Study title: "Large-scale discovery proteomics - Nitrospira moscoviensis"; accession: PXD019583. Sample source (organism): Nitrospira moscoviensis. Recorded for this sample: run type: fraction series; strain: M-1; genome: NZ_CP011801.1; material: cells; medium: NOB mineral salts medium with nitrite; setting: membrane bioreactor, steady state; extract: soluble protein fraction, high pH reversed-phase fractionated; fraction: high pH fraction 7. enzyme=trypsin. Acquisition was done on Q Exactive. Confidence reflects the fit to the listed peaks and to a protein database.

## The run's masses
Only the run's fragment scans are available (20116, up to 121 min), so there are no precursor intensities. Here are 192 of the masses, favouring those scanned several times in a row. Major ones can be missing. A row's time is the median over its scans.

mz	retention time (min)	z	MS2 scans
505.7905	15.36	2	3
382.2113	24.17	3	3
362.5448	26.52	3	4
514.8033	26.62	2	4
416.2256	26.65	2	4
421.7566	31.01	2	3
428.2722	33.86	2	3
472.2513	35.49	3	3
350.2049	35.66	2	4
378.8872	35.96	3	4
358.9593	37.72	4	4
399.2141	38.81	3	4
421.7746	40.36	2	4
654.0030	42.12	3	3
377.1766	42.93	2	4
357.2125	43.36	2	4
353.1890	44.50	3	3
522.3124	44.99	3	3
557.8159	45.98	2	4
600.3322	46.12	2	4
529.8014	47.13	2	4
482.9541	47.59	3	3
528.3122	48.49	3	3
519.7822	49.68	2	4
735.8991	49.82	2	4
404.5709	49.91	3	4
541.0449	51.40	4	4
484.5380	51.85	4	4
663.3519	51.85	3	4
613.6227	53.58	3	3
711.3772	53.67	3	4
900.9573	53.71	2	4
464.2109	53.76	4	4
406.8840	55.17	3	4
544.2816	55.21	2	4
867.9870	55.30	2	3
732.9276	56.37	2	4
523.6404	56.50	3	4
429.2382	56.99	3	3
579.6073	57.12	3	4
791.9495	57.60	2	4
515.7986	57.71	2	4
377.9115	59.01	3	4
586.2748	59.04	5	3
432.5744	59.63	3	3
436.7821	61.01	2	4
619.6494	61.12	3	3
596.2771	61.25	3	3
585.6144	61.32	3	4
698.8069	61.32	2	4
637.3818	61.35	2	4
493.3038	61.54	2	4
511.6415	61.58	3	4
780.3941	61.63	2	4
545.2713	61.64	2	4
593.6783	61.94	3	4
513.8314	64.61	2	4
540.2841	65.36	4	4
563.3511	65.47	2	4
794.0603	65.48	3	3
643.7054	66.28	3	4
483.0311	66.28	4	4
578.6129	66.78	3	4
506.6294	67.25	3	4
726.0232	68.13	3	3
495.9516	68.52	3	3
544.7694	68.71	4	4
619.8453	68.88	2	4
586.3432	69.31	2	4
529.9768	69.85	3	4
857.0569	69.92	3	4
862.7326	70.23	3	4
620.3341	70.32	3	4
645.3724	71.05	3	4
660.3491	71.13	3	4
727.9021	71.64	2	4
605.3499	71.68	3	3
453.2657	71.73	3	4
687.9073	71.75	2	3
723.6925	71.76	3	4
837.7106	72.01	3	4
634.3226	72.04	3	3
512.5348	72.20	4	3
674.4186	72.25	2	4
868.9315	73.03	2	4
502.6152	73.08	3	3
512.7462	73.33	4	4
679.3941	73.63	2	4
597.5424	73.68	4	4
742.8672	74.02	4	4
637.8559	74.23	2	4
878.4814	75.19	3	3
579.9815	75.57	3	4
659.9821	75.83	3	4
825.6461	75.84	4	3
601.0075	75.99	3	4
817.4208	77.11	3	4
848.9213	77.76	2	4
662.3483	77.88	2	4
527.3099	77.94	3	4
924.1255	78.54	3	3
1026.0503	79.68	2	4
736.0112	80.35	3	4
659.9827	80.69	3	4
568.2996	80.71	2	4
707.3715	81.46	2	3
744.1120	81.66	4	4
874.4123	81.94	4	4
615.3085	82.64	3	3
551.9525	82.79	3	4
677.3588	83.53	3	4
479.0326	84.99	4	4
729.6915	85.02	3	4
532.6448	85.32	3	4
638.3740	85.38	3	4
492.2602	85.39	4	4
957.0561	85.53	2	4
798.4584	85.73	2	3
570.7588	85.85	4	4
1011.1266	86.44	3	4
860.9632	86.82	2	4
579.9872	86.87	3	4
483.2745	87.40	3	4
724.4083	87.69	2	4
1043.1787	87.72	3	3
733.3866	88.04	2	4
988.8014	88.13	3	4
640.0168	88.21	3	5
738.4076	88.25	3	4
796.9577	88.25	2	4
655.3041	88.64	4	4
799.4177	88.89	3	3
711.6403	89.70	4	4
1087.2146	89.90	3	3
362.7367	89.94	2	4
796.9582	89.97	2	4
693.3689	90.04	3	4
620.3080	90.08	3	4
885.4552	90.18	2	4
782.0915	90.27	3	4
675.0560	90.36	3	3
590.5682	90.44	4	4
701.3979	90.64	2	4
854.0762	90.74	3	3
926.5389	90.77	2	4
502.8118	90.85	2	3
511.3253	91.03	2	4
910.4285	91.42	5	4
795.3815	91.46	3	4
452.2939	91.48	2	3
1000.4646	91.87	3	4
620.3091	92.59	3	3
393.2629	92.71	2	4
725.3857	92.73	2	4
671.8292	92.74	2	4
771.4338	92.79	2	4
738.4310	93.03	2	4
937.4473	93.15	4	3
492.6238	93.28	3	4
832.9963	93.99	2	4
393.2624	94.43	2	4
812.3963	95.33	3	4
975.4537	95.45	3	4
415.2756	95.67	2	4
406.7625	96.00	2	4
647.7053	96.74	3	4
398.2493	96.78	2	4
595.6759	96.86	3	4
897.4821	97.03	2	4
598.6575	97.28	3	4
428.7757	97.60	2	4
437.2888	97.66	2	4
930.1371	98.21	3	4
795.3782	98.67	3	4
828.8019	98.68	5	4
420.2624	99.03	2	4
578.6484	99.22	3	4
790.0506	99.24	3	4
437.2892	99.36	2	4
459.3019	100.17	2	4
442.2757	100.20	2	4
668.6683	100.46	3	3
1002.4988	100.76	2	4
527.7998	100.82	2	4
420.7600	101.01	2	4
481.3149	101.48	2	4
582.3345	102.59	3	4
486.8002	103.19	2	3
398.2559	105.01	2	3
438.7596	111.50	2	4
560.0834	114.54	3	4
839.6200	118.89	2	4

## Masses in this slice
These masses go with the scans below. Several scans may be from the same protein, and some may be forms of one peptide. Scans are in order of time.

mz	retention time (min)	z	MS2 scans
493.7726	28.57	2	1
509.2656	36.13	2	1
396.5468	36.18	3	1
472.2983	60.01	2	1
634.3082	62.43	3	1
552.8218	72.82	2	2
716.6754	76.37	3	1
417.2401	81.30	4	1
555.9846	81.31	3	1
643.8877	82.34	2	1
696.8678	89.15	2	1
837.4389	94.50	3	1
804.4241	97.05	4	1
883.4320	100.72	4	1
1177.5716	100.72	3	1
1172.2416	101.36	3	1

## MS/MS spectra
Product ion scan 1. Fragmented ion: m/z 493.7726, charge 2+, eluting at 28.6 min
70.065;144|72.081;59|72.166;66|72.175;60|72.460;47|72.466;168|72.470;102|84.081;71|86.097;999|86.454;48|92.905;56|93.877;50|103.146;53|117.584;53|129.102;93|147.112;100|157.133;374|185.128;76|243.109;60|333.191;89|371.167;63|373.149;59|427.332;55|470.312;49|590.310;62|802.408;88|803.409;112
Sequence: LAGGQQVWK, probability 90%
Protein: Corrinoid adenosyltransferase (yvqK, A0A0K2GBC6)
Ion assignments: y1 147.112, y2 333.191, y7 802.408, b2 185.128, y1-H2O 129.102, a2 157.133, int. GGQ 243.109, int. GGQQ 371.167, imm V 72.081, imm K-NH3 84.081, imm L/I 86.097

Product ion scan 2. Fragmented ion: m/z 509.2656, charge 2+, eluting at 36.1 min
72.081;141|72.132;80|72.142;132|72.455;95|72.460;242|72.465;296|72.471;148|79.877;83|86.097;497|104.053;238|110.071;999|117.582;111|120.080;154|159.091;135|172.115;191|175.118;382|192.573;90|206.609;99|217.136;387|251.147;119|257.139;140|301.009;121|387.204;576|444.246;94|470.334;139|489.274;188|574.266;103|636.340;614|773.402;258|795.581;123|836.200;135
Sequence: MLHFNSLR, probability 98%
Protein: Acetoacetate metabolism regulatory protein AtoC (atoC, A0A0K2GCK2)
Ion assignments: y1 175.118, y4 489.274, y5 636.340, y6 773.402, y6++ 387.204, a2 217.136, int. LH 251.147, imm L/I 86.097, imm M 104.053, imm H 110.071, imm F 120.080

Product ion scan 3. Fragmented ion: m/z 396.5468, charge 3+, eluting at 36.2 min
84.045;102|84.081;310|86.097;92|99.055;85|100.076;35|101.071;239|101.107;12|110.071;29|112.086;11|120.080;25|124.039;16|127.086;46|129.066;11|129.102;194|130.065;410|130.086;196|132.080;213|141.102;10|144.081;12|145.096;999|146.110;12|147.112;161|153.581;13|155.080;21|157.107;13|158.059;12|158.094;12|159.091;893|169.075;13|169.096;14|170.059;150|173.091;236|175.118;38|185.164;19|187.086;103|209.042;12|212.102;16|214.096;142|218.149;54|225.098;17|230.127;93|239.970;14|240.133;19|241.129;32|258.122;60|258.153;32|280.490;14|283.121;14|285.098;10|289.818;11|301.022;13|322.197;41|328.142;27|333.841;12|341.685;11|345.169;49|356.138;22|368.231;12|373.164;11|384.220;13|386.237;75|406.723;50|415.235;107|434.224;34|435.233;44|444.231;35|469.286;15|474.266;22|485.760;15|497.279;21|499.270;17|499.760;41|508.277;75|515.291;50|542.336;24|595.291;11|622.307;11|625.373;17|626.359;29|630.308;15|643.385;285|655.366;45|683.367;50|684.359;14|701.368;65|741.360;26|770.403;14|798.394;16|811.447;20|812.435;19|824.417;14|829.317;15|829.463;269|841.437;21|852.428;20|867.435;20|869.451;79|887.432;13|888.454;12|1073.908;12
Sequence: TAWWTRPAAK, probability 99%
Protein: DUF6754 domain-containing protein (NITMOv2_3300, A0A0K2GFG0)
Ion assignments: y1 147.112, y2 218.149, y3++ 145.096, y4 386.237, y5 542.336, y6 643.385, y6++ 322.197, y7 829.463, y7++ 415.235, y8++ 508.277, b2 173.091, y1-H2O 129.102, y1-NH3 130.086, y6-H2O 625.373, y6-NH3 626.359, y7-H2O 811.447, y7-NH3 812.435, y7-NH3++ 406.723, y8-H2O++ 499.270, y8-NH3++ 499.760, b2-H2O 155.080, int. PA-CO 141.102, int. PA 169.096, int. AW-CO 230.127, int. PAA 240.133, int. AW 258.122, int. TR 258.153, int. WW-CO 345.169, int. WW 373.164, int. WTR 444.231, int. WWTR 630.308, imm K-NH3 84.081, imm K 101.107, imm R-NH3 112.086, imm W 159.091

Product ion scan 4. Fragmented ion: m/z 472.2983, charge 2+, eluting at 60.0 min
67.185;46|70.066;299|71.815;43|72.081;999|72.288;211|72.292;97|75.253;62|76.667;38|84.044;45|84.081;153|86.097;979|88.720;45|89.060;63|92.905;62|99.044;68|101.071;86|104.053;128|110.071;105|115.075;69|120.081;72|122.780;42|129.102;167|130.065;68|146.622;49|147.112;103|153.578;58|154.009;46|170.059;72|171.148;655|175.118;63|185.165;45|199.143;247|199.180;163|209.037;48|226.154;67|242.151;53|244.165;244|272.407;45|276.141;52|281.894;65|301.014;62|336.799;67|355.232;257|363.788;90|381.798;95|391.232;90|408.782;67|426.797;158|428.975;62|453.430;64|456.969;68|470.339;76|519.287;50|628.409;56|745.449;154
Sequence: VVLIQFPK, probability 98%
Protein: Transporter (NITMOv2_3437, A0A0K2GG36)
Ion assignments: y1 147.112, y2 244.165, y3 391.232, y4 519.287, b2 199.143, y1-H2O 129.102, y2-H2O 226.154, a2 171.148, int. IQ 242.151, int. LIQ 355.232, imm P 70.066, imm V 72.081, imm Q-NH3 84.044, imm K-NH3 84.081, imm L/I 86.097, imm Q 101.071, imm F 120.081

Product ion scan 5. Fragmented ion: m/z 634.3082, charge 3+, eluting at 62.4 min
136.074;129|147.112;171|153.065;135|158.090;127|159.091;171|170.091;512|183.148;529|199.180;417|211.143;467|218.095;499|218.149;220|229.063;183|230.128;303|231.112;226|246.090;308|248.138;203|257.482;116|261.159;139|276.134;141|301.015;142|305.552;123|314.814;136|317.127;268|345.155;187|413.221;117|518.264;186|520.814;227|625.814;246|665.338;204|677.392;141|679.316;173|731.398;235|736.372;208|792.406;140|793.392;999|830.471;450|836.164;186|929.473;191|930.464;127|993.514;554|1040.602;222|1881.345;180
Sequence: NMAANGGGSIVHIGSMWAK, probability 90%
Protein: Putative 3-oxoacyl-(Acyl-carrier-protein) reductase (NITMOv2_4239, A0A0K2GI21)
Ion assignments: y1 147.112, y2 218.149, y6 679.316, y7 792.406, b2 246.090, b3 317.127, b2-NH3 229.063, a2 218.095, imm W 159.091
Looks chimeric with: QFSIGAFGTAGGR/2 at m/z 634.82, with b2 276.134, y6 518.264, y7 665.338, y8 736.372, y9 793.392, y11 993.514

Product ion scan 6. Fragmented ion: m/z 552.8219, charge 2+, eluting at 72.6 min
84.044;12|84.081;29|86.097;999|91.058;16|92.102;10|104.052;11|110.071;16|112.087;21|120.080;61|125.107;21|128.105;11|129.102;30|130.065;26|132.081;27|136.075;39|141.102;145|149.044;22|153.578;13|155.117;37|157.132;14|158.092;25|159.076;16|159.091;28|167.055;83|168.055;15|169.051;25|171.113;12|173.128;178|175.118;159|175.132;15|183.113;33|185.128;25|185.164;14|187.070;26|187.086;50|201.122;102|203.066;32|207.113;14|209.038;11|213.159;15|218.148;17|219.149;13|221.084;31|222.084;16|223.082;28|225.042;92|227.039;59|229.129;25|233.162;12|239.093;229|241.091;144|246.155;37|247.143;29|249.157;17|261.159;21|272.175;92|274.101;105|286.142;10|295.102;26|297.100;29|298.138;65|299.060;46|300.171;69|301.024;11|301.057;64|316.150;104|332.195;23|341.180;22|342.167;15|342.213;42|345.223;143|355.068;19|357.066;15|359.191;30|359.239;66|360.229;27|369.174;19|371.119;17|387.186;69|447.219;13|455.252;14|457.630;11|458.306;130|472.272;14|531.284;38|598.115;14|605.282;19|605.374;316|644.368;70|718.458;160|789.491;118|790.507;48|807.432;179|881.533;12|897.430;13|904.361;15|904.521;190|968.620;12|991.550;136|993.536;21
Sequence: LSDALFVLAR, probability 99%
Protein: Corrinoid adenosyltransferase (yvqK, A0A0K2GBC6)
Ion assignments: y1 175.118, y2 246.155, y3 359.239, y4 458.306, y5 605.374, y6 718.458, y7 789.491, y8 904.521, y9 991.550, b2 201.122, b3 316.150, b4 387.186, y1-NH3 158.092, y2-NH3 229.129, y3-NH3 342.213, b2-H2O 183.113, b3-H2O 298.138, b4-H2O 369.174, a2 173.128, a4 359.191, int. AL-CO 157.132, int. DA-CO 159.076, int. AL 185.128, int. VL-CO 185.164, int. DA 187.070, int. SD 203.066, int. VL 213.159, int. FV-CO 219.149, int. LF-CO 233.162, int. FV 247.143, int. LF 261.159, int. SDA 274.101, int. ALF 332.195, int. LFV 360.229, int. DALF 447.219, imm L/I 86.097, imm R-NH3 112.087, imm F 120.080
Looks chimeric with: LWYLADGIR/2 at m/z 553.80, with b2 300.171, y3 345.223, y5 531.284, y6 644.368, y7 807.432

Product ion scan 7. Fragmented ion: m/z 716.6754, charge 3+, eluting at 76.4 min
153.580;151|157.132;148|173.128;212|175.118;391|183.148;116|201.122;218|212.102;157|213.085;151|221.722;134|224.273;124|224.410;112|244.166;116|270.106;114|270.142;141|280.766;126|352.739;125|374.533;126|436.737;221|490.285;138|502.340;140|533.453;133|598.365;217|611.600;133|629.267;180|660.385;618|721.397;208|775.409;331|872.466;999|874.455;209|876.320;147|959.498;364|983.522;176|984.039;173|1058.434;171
Sequence: YDHNVC[+57.0215]SLSLSPDGLMLAR, probability 90%
Protein: Uncharacterized protein (NITMOv2_3628, A0A0K2GGD6)
Ion assignments: y1 175.118, y4 490.285, y6 660.385, y7 775.409, y8 872.466, y8++ 436.737, y9 959.498, b5 629.267, b7 876.320, b9-H2O 1058.434, int. SL-CO 173.128, int. SL 201.122, int. PD 213.085, int. PDG 270.106

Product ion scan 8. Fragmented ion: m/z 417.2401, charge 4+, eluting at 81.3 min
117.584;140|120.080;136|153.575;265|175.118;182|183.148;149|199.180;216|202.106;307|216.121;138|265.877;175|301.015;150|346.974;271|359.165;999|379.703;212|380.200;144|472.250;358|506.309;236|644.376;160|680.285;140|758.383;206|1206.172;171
Sequence: RSDIPLLIDHFLAR, probability 90%
Protein: Acetoacetate metabolism regulatory protein AtoC (atoC, A0A0K2GCK2)
Ion assignments: y1 175.118, y4 506.309, y6 758.383, y6++ 379.703, b3 359.165, b4 472.250, imm F 120.080

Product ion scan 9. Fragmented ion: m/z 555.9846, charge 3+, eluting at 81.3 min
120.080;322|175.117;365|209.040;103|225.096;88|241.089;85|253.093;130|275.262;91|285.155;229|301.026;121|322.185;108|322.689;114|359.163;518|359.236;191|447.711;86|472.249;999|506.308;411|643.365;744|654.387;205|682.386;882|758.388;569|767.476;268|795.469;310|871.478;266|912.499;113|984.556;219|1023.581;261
The same neutral mass as scan 8, at another charge and at about the same time. The peaks in common include that scan's b3, b4, y1, y4 and y6.
Sequence: RSDIPLLIDHFLAR, probability 99%
Protein: Acetoacetate metabolism regulatory protein AtoC (atoC, A0A0K2GCK2)
Ion assignments: y1 175.117, y3 359.236, y4 506.308, y5 643.365, y5++ 322.185, y6 758.388, y7 871.478, y8 984.556, y11++ 654.387, b3 359.163, b4 472.249, b5++ 285.155, b6 682.386, b7 795.469, b9 1023.581, a7 767.476, int. DH-CO 225.096, int. DH 253.093, imm F 120.080

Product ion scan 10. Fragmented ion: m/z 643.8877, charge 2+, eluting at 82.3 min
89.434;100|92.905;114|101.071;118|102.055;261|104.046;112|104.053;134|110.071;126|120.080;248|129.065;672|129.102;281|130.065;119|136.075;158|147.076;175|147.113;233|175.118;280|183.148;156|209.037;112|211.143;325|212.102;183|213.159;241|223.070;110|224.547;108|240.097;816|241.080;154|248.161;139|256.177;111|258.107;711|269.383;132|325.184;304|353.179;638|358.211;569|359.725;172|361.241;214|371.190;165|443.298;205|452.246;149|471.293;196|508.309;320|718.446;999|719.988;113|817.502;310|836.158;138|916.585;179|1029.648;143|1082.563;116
Sequence: EQIVVPLFLTK, probability 99%
Protein: Polymerase nucleotidyl transferase domain-containing protein (NITMOv2_2392, A0A0K2GDX5)
Ion assignments: y1 147.113, y2 248.161, y3 361.241, y4 508.309, y6 718.446, y6++ 359.725, y7 817.502, y8 916.585, y9 1029.648, b2 258.107, b3 371.190, y1-H2O 129.102, b2-H2O 240.097, b2-NH3 241.080, b3-H2O 353.179, b4-H2O 452.246, a1 102.055, int. PL-CO 183.148, int. PL 211.143, int. IV 213.159, int. PLF 358.211, int. PLFL 471.293, imm Q 101.071, imm F 120.080

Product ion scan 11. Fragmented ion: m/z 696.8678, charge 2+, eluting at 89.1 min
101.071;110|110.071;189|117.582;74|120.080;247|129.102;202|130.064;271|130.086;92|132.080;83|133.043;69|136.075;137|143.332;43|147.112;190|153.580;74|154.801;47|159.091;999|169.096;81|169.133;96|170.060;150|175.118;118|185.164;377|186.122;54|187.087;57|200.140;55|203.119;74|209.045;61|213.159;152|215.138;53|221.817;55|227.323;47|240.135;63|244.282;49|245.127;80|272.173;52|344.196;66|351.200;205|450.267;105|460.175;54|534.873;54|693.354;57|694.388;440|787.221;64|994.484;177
Sequence: VLWGQDPFVGFK, probability 99%
Protein: Polymerase nucleotidyl transferase domain-containing protein (NITMOv2_2392, A0A0K2GDX5)
Ion assignments: y1 147.112, y3 351.200, y4 450.267, y6 694.388, y9 994.484, b2 213.159, y1-H2O 129.102, y1-NH3 130.086, a2 185.164, int. PF 245.127, int. PFV 344.196, imm Q 101.071, imm F 120.080, imm W 159.091

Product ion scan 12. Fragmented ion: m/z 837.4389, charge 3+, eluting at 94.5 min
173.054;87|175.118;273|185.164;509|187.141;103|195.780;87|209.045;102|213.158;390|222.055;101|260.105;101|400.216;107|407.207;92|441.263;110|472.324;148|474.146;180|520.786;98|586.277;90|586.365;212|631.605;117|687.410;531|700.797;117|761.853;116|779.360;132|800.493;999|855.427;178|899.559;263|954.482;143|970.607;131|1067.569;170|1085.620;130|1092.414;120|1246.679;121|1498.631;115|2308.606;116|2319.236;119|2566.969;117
Sequence: LVMLTC[+57.0215]HVLADGDDAVLTNALLR, probability 99%
Protein: Zinc transporter ZitB (zitB, A0A0K2GFU5)
Ion assignments: y1 175.118, y4 472.324, y5 586.365, y6 687.410, y7 800.493, y8 899.559, y9 970.607, y10 1085.620, b2 213.158, b7 855.427, b8 954.482, b9 1067.569, b14-H2O++ 761.853, a2 185.164, int. DG 173.054, int. LTNA 400.216

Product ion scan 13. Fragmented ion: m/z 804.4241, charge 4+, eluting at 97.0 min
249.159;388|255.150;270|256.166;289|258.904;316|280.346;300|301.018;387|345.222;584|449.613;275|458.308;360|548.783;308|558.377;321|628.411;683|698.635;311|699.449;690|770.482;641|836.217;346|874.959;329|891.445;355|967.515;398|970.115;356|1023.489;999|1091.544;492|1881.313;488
Sequence: STELGKPILYLTGAHDM[+15.9949]SDPSTIAAAVILGR isolated at M+1, probability 60%
Protein: DUF6754 domain-containing protein (NITMOv2_3300, A0A0K2GFG0), if the peptide is right
Ion assignments: y3 345.222, y4 458.308, y6 628.411, y7 699.449, y8 770.482, b19++ 1023.489, int. IAA 256.166

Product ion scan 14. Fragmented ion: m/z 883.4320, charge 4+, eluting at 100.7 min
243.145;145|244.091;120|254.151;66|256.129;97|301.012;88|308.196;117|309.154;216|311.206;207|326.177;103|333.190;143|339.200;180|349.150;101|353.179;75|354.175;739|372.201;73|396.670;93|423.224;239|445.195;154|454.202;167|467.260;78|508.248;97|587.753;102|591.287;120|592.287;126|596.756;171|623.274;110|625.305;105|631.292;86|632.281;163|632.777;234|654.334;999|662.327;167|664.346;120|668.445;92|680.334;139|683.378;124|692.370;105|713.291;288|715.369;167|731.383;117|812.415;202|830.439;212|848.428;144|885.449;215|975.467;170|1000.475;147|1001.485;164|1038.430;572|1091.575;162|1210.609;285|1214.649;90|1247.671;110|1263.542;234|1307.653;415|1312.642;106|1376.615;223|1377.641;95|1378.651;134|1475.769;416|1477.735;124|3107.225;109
Sequence: PEHTM[+15.9949]TPPMPGAIPGAQPGTAPAPPIDFLEYWK, probability 90%
Protein: Uncharacterized protein (NITMOv2_3628, A0A0K2GGD6)
Ion assignments: y2 333.190, y4 625.305, y6 885.449, y7 1000.475, y9 1210.609, y10 1307.653, y10++ 654.334, y12 1475.769, y25++ 1312.642, b6 713.291, b8++ 454.202, b9 1038.430, b11++ 596.756, b12 1263.542, b12++ 632.281, b13 1376.615, b7-H2O++ 396.670, b8-H2O++ 445.195, b11-H2O++ 587.753, b12-H2O++ 623.274, int. PGT 256.129, int. PPI 308.196, int. PGAI 339.200, int. PGAQ 354.175, int. PPID 423.224, int. PGAQPG 508.248, b12++ iso1 632.777, y7 iso1 1001.485

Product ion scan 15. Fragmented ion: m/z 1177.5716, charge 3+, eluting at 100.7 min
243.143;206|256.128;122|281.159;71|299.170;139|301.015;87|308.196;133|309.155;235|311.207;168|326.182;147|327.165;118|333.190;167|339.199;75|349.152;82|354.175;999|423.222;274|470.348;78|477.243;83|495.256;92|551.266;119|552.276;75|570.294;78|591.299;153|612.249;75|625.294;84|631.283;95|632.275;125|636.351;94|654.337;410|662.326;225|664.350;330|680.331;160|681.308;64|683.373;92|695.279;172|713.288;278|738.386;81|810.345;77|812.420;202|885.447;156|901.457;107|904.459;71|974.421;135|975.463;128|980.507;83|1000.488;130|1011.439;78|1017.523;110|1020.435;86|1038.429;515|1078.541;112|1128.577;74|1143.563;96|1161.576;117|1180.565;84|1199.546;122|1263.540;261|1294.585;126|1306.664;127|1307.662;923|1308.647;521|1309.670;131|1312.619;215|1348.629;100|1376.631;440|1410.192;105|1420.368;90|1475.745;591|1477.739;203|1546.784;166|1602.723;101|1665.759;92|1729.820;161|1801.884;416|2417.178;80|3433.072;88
The same neutral mass as scan 14, at another charge and at about the same time. Shared peaks include scan 14's b13, y2, y4, y6, y7, y10, y10++ and y12.
Sequence: PEHTM[+15.9949]TPPMPGAIPGAQPGTAPAPPIDFLEYWK, probability 90%
Protein: Uncharacterized protein (NITMOv2_3628, A0A0K2GGD6)
Ion assignments: y2 333.190, y4 625.294, y5 738.386, y6 885.447, y7 1000.488, y10 1307.662, y10++ 654.337, y12 1475.745, y13 1546.784, y16 1801.884, y16++ 901.457, b5 612.249, b6 713.288, b7 810.345, b9 1038.429, b12 1263.540, b12++ 632.275, b13 1376.631, b17 1729.820, y22-NH3++ 1161.576, b6-H2O 695.279, b9-H2O 1020.435, b12-CH4SO 1199.546, a13 1348.629, int. PGT 256.128, int. PPI 308.196, int. PGTA 327.165, int. PGAI 339.199, int. PGAQ 354.175, int. PPID 423.222, int. PGTAPA 495.256, int. PPMPGA 551.266, int. PPIDFL 683.373

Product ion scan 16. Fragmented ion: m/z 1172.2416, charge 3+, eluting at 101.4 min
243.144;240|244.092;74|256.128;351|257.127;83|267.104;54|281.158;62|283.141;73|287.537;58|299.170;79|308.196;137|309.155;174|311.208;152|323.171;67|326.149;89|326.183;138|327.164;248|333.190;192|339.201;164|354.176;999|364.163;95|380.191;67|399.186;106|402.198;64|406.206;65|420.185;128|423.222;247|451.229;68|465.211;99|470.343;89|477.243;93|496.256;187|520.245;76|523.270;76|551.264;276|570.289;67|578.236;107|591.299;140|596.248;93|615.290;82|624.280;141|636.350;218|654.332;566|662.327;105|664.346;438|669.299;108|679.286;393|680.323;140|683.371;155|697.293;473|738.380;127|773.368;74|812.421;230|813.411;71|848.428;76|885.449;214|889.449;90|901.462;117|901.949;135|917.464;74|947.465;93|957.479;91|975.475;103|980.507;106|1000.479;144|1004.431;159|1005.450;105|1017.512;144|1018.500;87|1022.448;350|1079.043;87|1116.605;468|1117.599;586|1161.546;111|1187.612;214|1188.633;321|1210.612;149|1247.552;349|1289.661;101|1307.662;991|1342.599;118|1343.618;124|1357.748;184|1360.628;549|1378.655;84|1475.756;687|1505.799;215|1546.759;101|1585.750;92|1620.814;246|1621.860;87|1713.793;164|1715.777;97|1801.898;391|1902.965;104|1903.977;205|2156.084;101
Relative to scan 15, the neutral mass is about 15.99 Da lighter. The peaks in common include that scan's y5, y6, y7, y10, y10++, y12, y16 and y16++. Moved by the same mass, divided by the ion's charge: that scan's b5 to 596.248, b6 to 697.293, b9 to 1022.448, b12 to 1247.552, b12++ to 624.280.
Sequence: PEHTMTPPMPGAIPGAQPGTAPAPPIDFLEYWK, probability 99%
Protein: Uncharacterized protein (NITMOv2_3628, A0A0K2GGD6)
Ion assignments: y2 333.190, y3 496.256, y5 738.380, y6 885.449, y7 1000.479, y9 1210.612, y10 1307.662, y10++ 654.332, y12 1475.756, y16 1801.898, y16++ 901.462, b3 364.163, b4 465.211, b5 596.248, b6 697.293, b9 1022.448, b12 1247.552, b12++ 624.280, b13 1360.628, b16 1585.750, b17 1713.793, y10-H2O 1289.661, b5-H2O 578.236, b6-H2O 679.286, b9-H2O 1004.431, a6 669.299, int. PGT 256.128, int. QPG 283.141, int. PPI 308.196, int. PGTA 327.164, int. PGAI 339.201, int. PGAQ 354.176, int. PPID 423.222, int. PGAQP 451.229, int. PPMPGA 551.264, int. PPIDF 570.289, int. PPIDFL 683.371

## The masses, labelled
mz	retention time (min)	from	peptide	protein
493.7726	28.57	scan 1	LAGGQQVWK	yvqK
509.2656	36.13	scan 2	MLHFNSLR	atoC
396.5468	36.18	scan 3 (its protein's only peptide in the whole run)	TAWWTRPAAK	DUF6754 domain-containing protein (A0A0K2GFG0) (rests on one peptide)
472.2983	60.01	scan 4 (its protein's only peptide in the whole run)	VVLIQFPK	Transporter (A0A0K2GG36) (rests on one peptide)
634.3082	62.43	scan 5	NMAANGGGSIVHIGSMWAK	Putative 3-oxoacyl-(Acyl-carrier-protein) reductase (A0A0K2GI21)
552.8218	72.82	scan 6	LSDALFVLAR	yvqK
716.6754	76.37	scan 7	YDHNVC[+57.0215]SLSLSPDGLMLAR	Uncharacterized protein (A0A0K2GGD6)
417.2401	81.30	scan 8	RSDIPLLIDHFLAR	atoC
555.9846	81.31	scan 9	RSDIPLLIDHFLAR	atoC
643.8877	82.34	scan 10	EQIVVPLFLTK	Polymerase nucleotidyl transferase domain-containing protein (A0A0K2GDX5)
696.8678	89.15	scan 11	VLWGQDPFVGFK	Polymerase nucleotidyl transferase domain-containing protein (A0A0K2GDX5)
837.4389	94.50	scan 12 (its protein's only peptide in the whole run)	LVMLTC[+57.0215]HVLADGDDAVLTNALLR	zitB (rests on one peptide)
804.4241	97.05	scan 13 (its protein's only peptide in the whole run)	STELGKPILYLTGAHDM[+15.9949]SDPSTIAAAVILGR isolated at M+1 (uncertain)	DUF6754 domain-containing protein (A0A0K2GFG0), if the peptide is right (rests on one peptide)
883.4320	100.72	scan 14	PEHTM[+15.9949]TPPMPGAIPGAQPGTAPAPPIDFLEYWK	Uncharacterized protein (A0A0K2GGD6)
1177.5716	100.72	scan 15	PEHTM[+15.9949]TPPMPGAIPGAQPGTAPAPPIDFLEYWK	Uncharacterized protein (A0A0K2GGD6)
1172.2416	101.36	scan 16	PEHTMTPPMPGAIPGAQPGTAPAPPIDFLEYWK	Uncharacterized protein (A0A0K2GGD6)

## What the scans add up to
- Scans 1 and 6: 2 peptides of Corrinoid adenosyltransferase (yvqK, A0A0K2GBC6). These scans cover residues 18-26 and 167-176 of its 198 residues.
- Scans 2, 8 and 9: 2 peptides of Acetoacetate metabolism regulatory protein AtoC (atoC, A0A0K2GCK2). These scans cover residues 184-191 and 319-332 of its 470 residues.
- Scans 7, 14, 15 and 16: 2 peptides of Uncharacterized protein (NITMOv2_3628, A0A0K2GGD6). These scans cover residues 2-34 and 131-149 of its 366 residues.
- Scans 10 and 11: 2 peptides of Polymerase nucleotidyl transferase domain-containing protein (NITMOv2_2392, A0A0K2GDX5). These scans cover residues 82-92 and 115-126 of its 253 residues.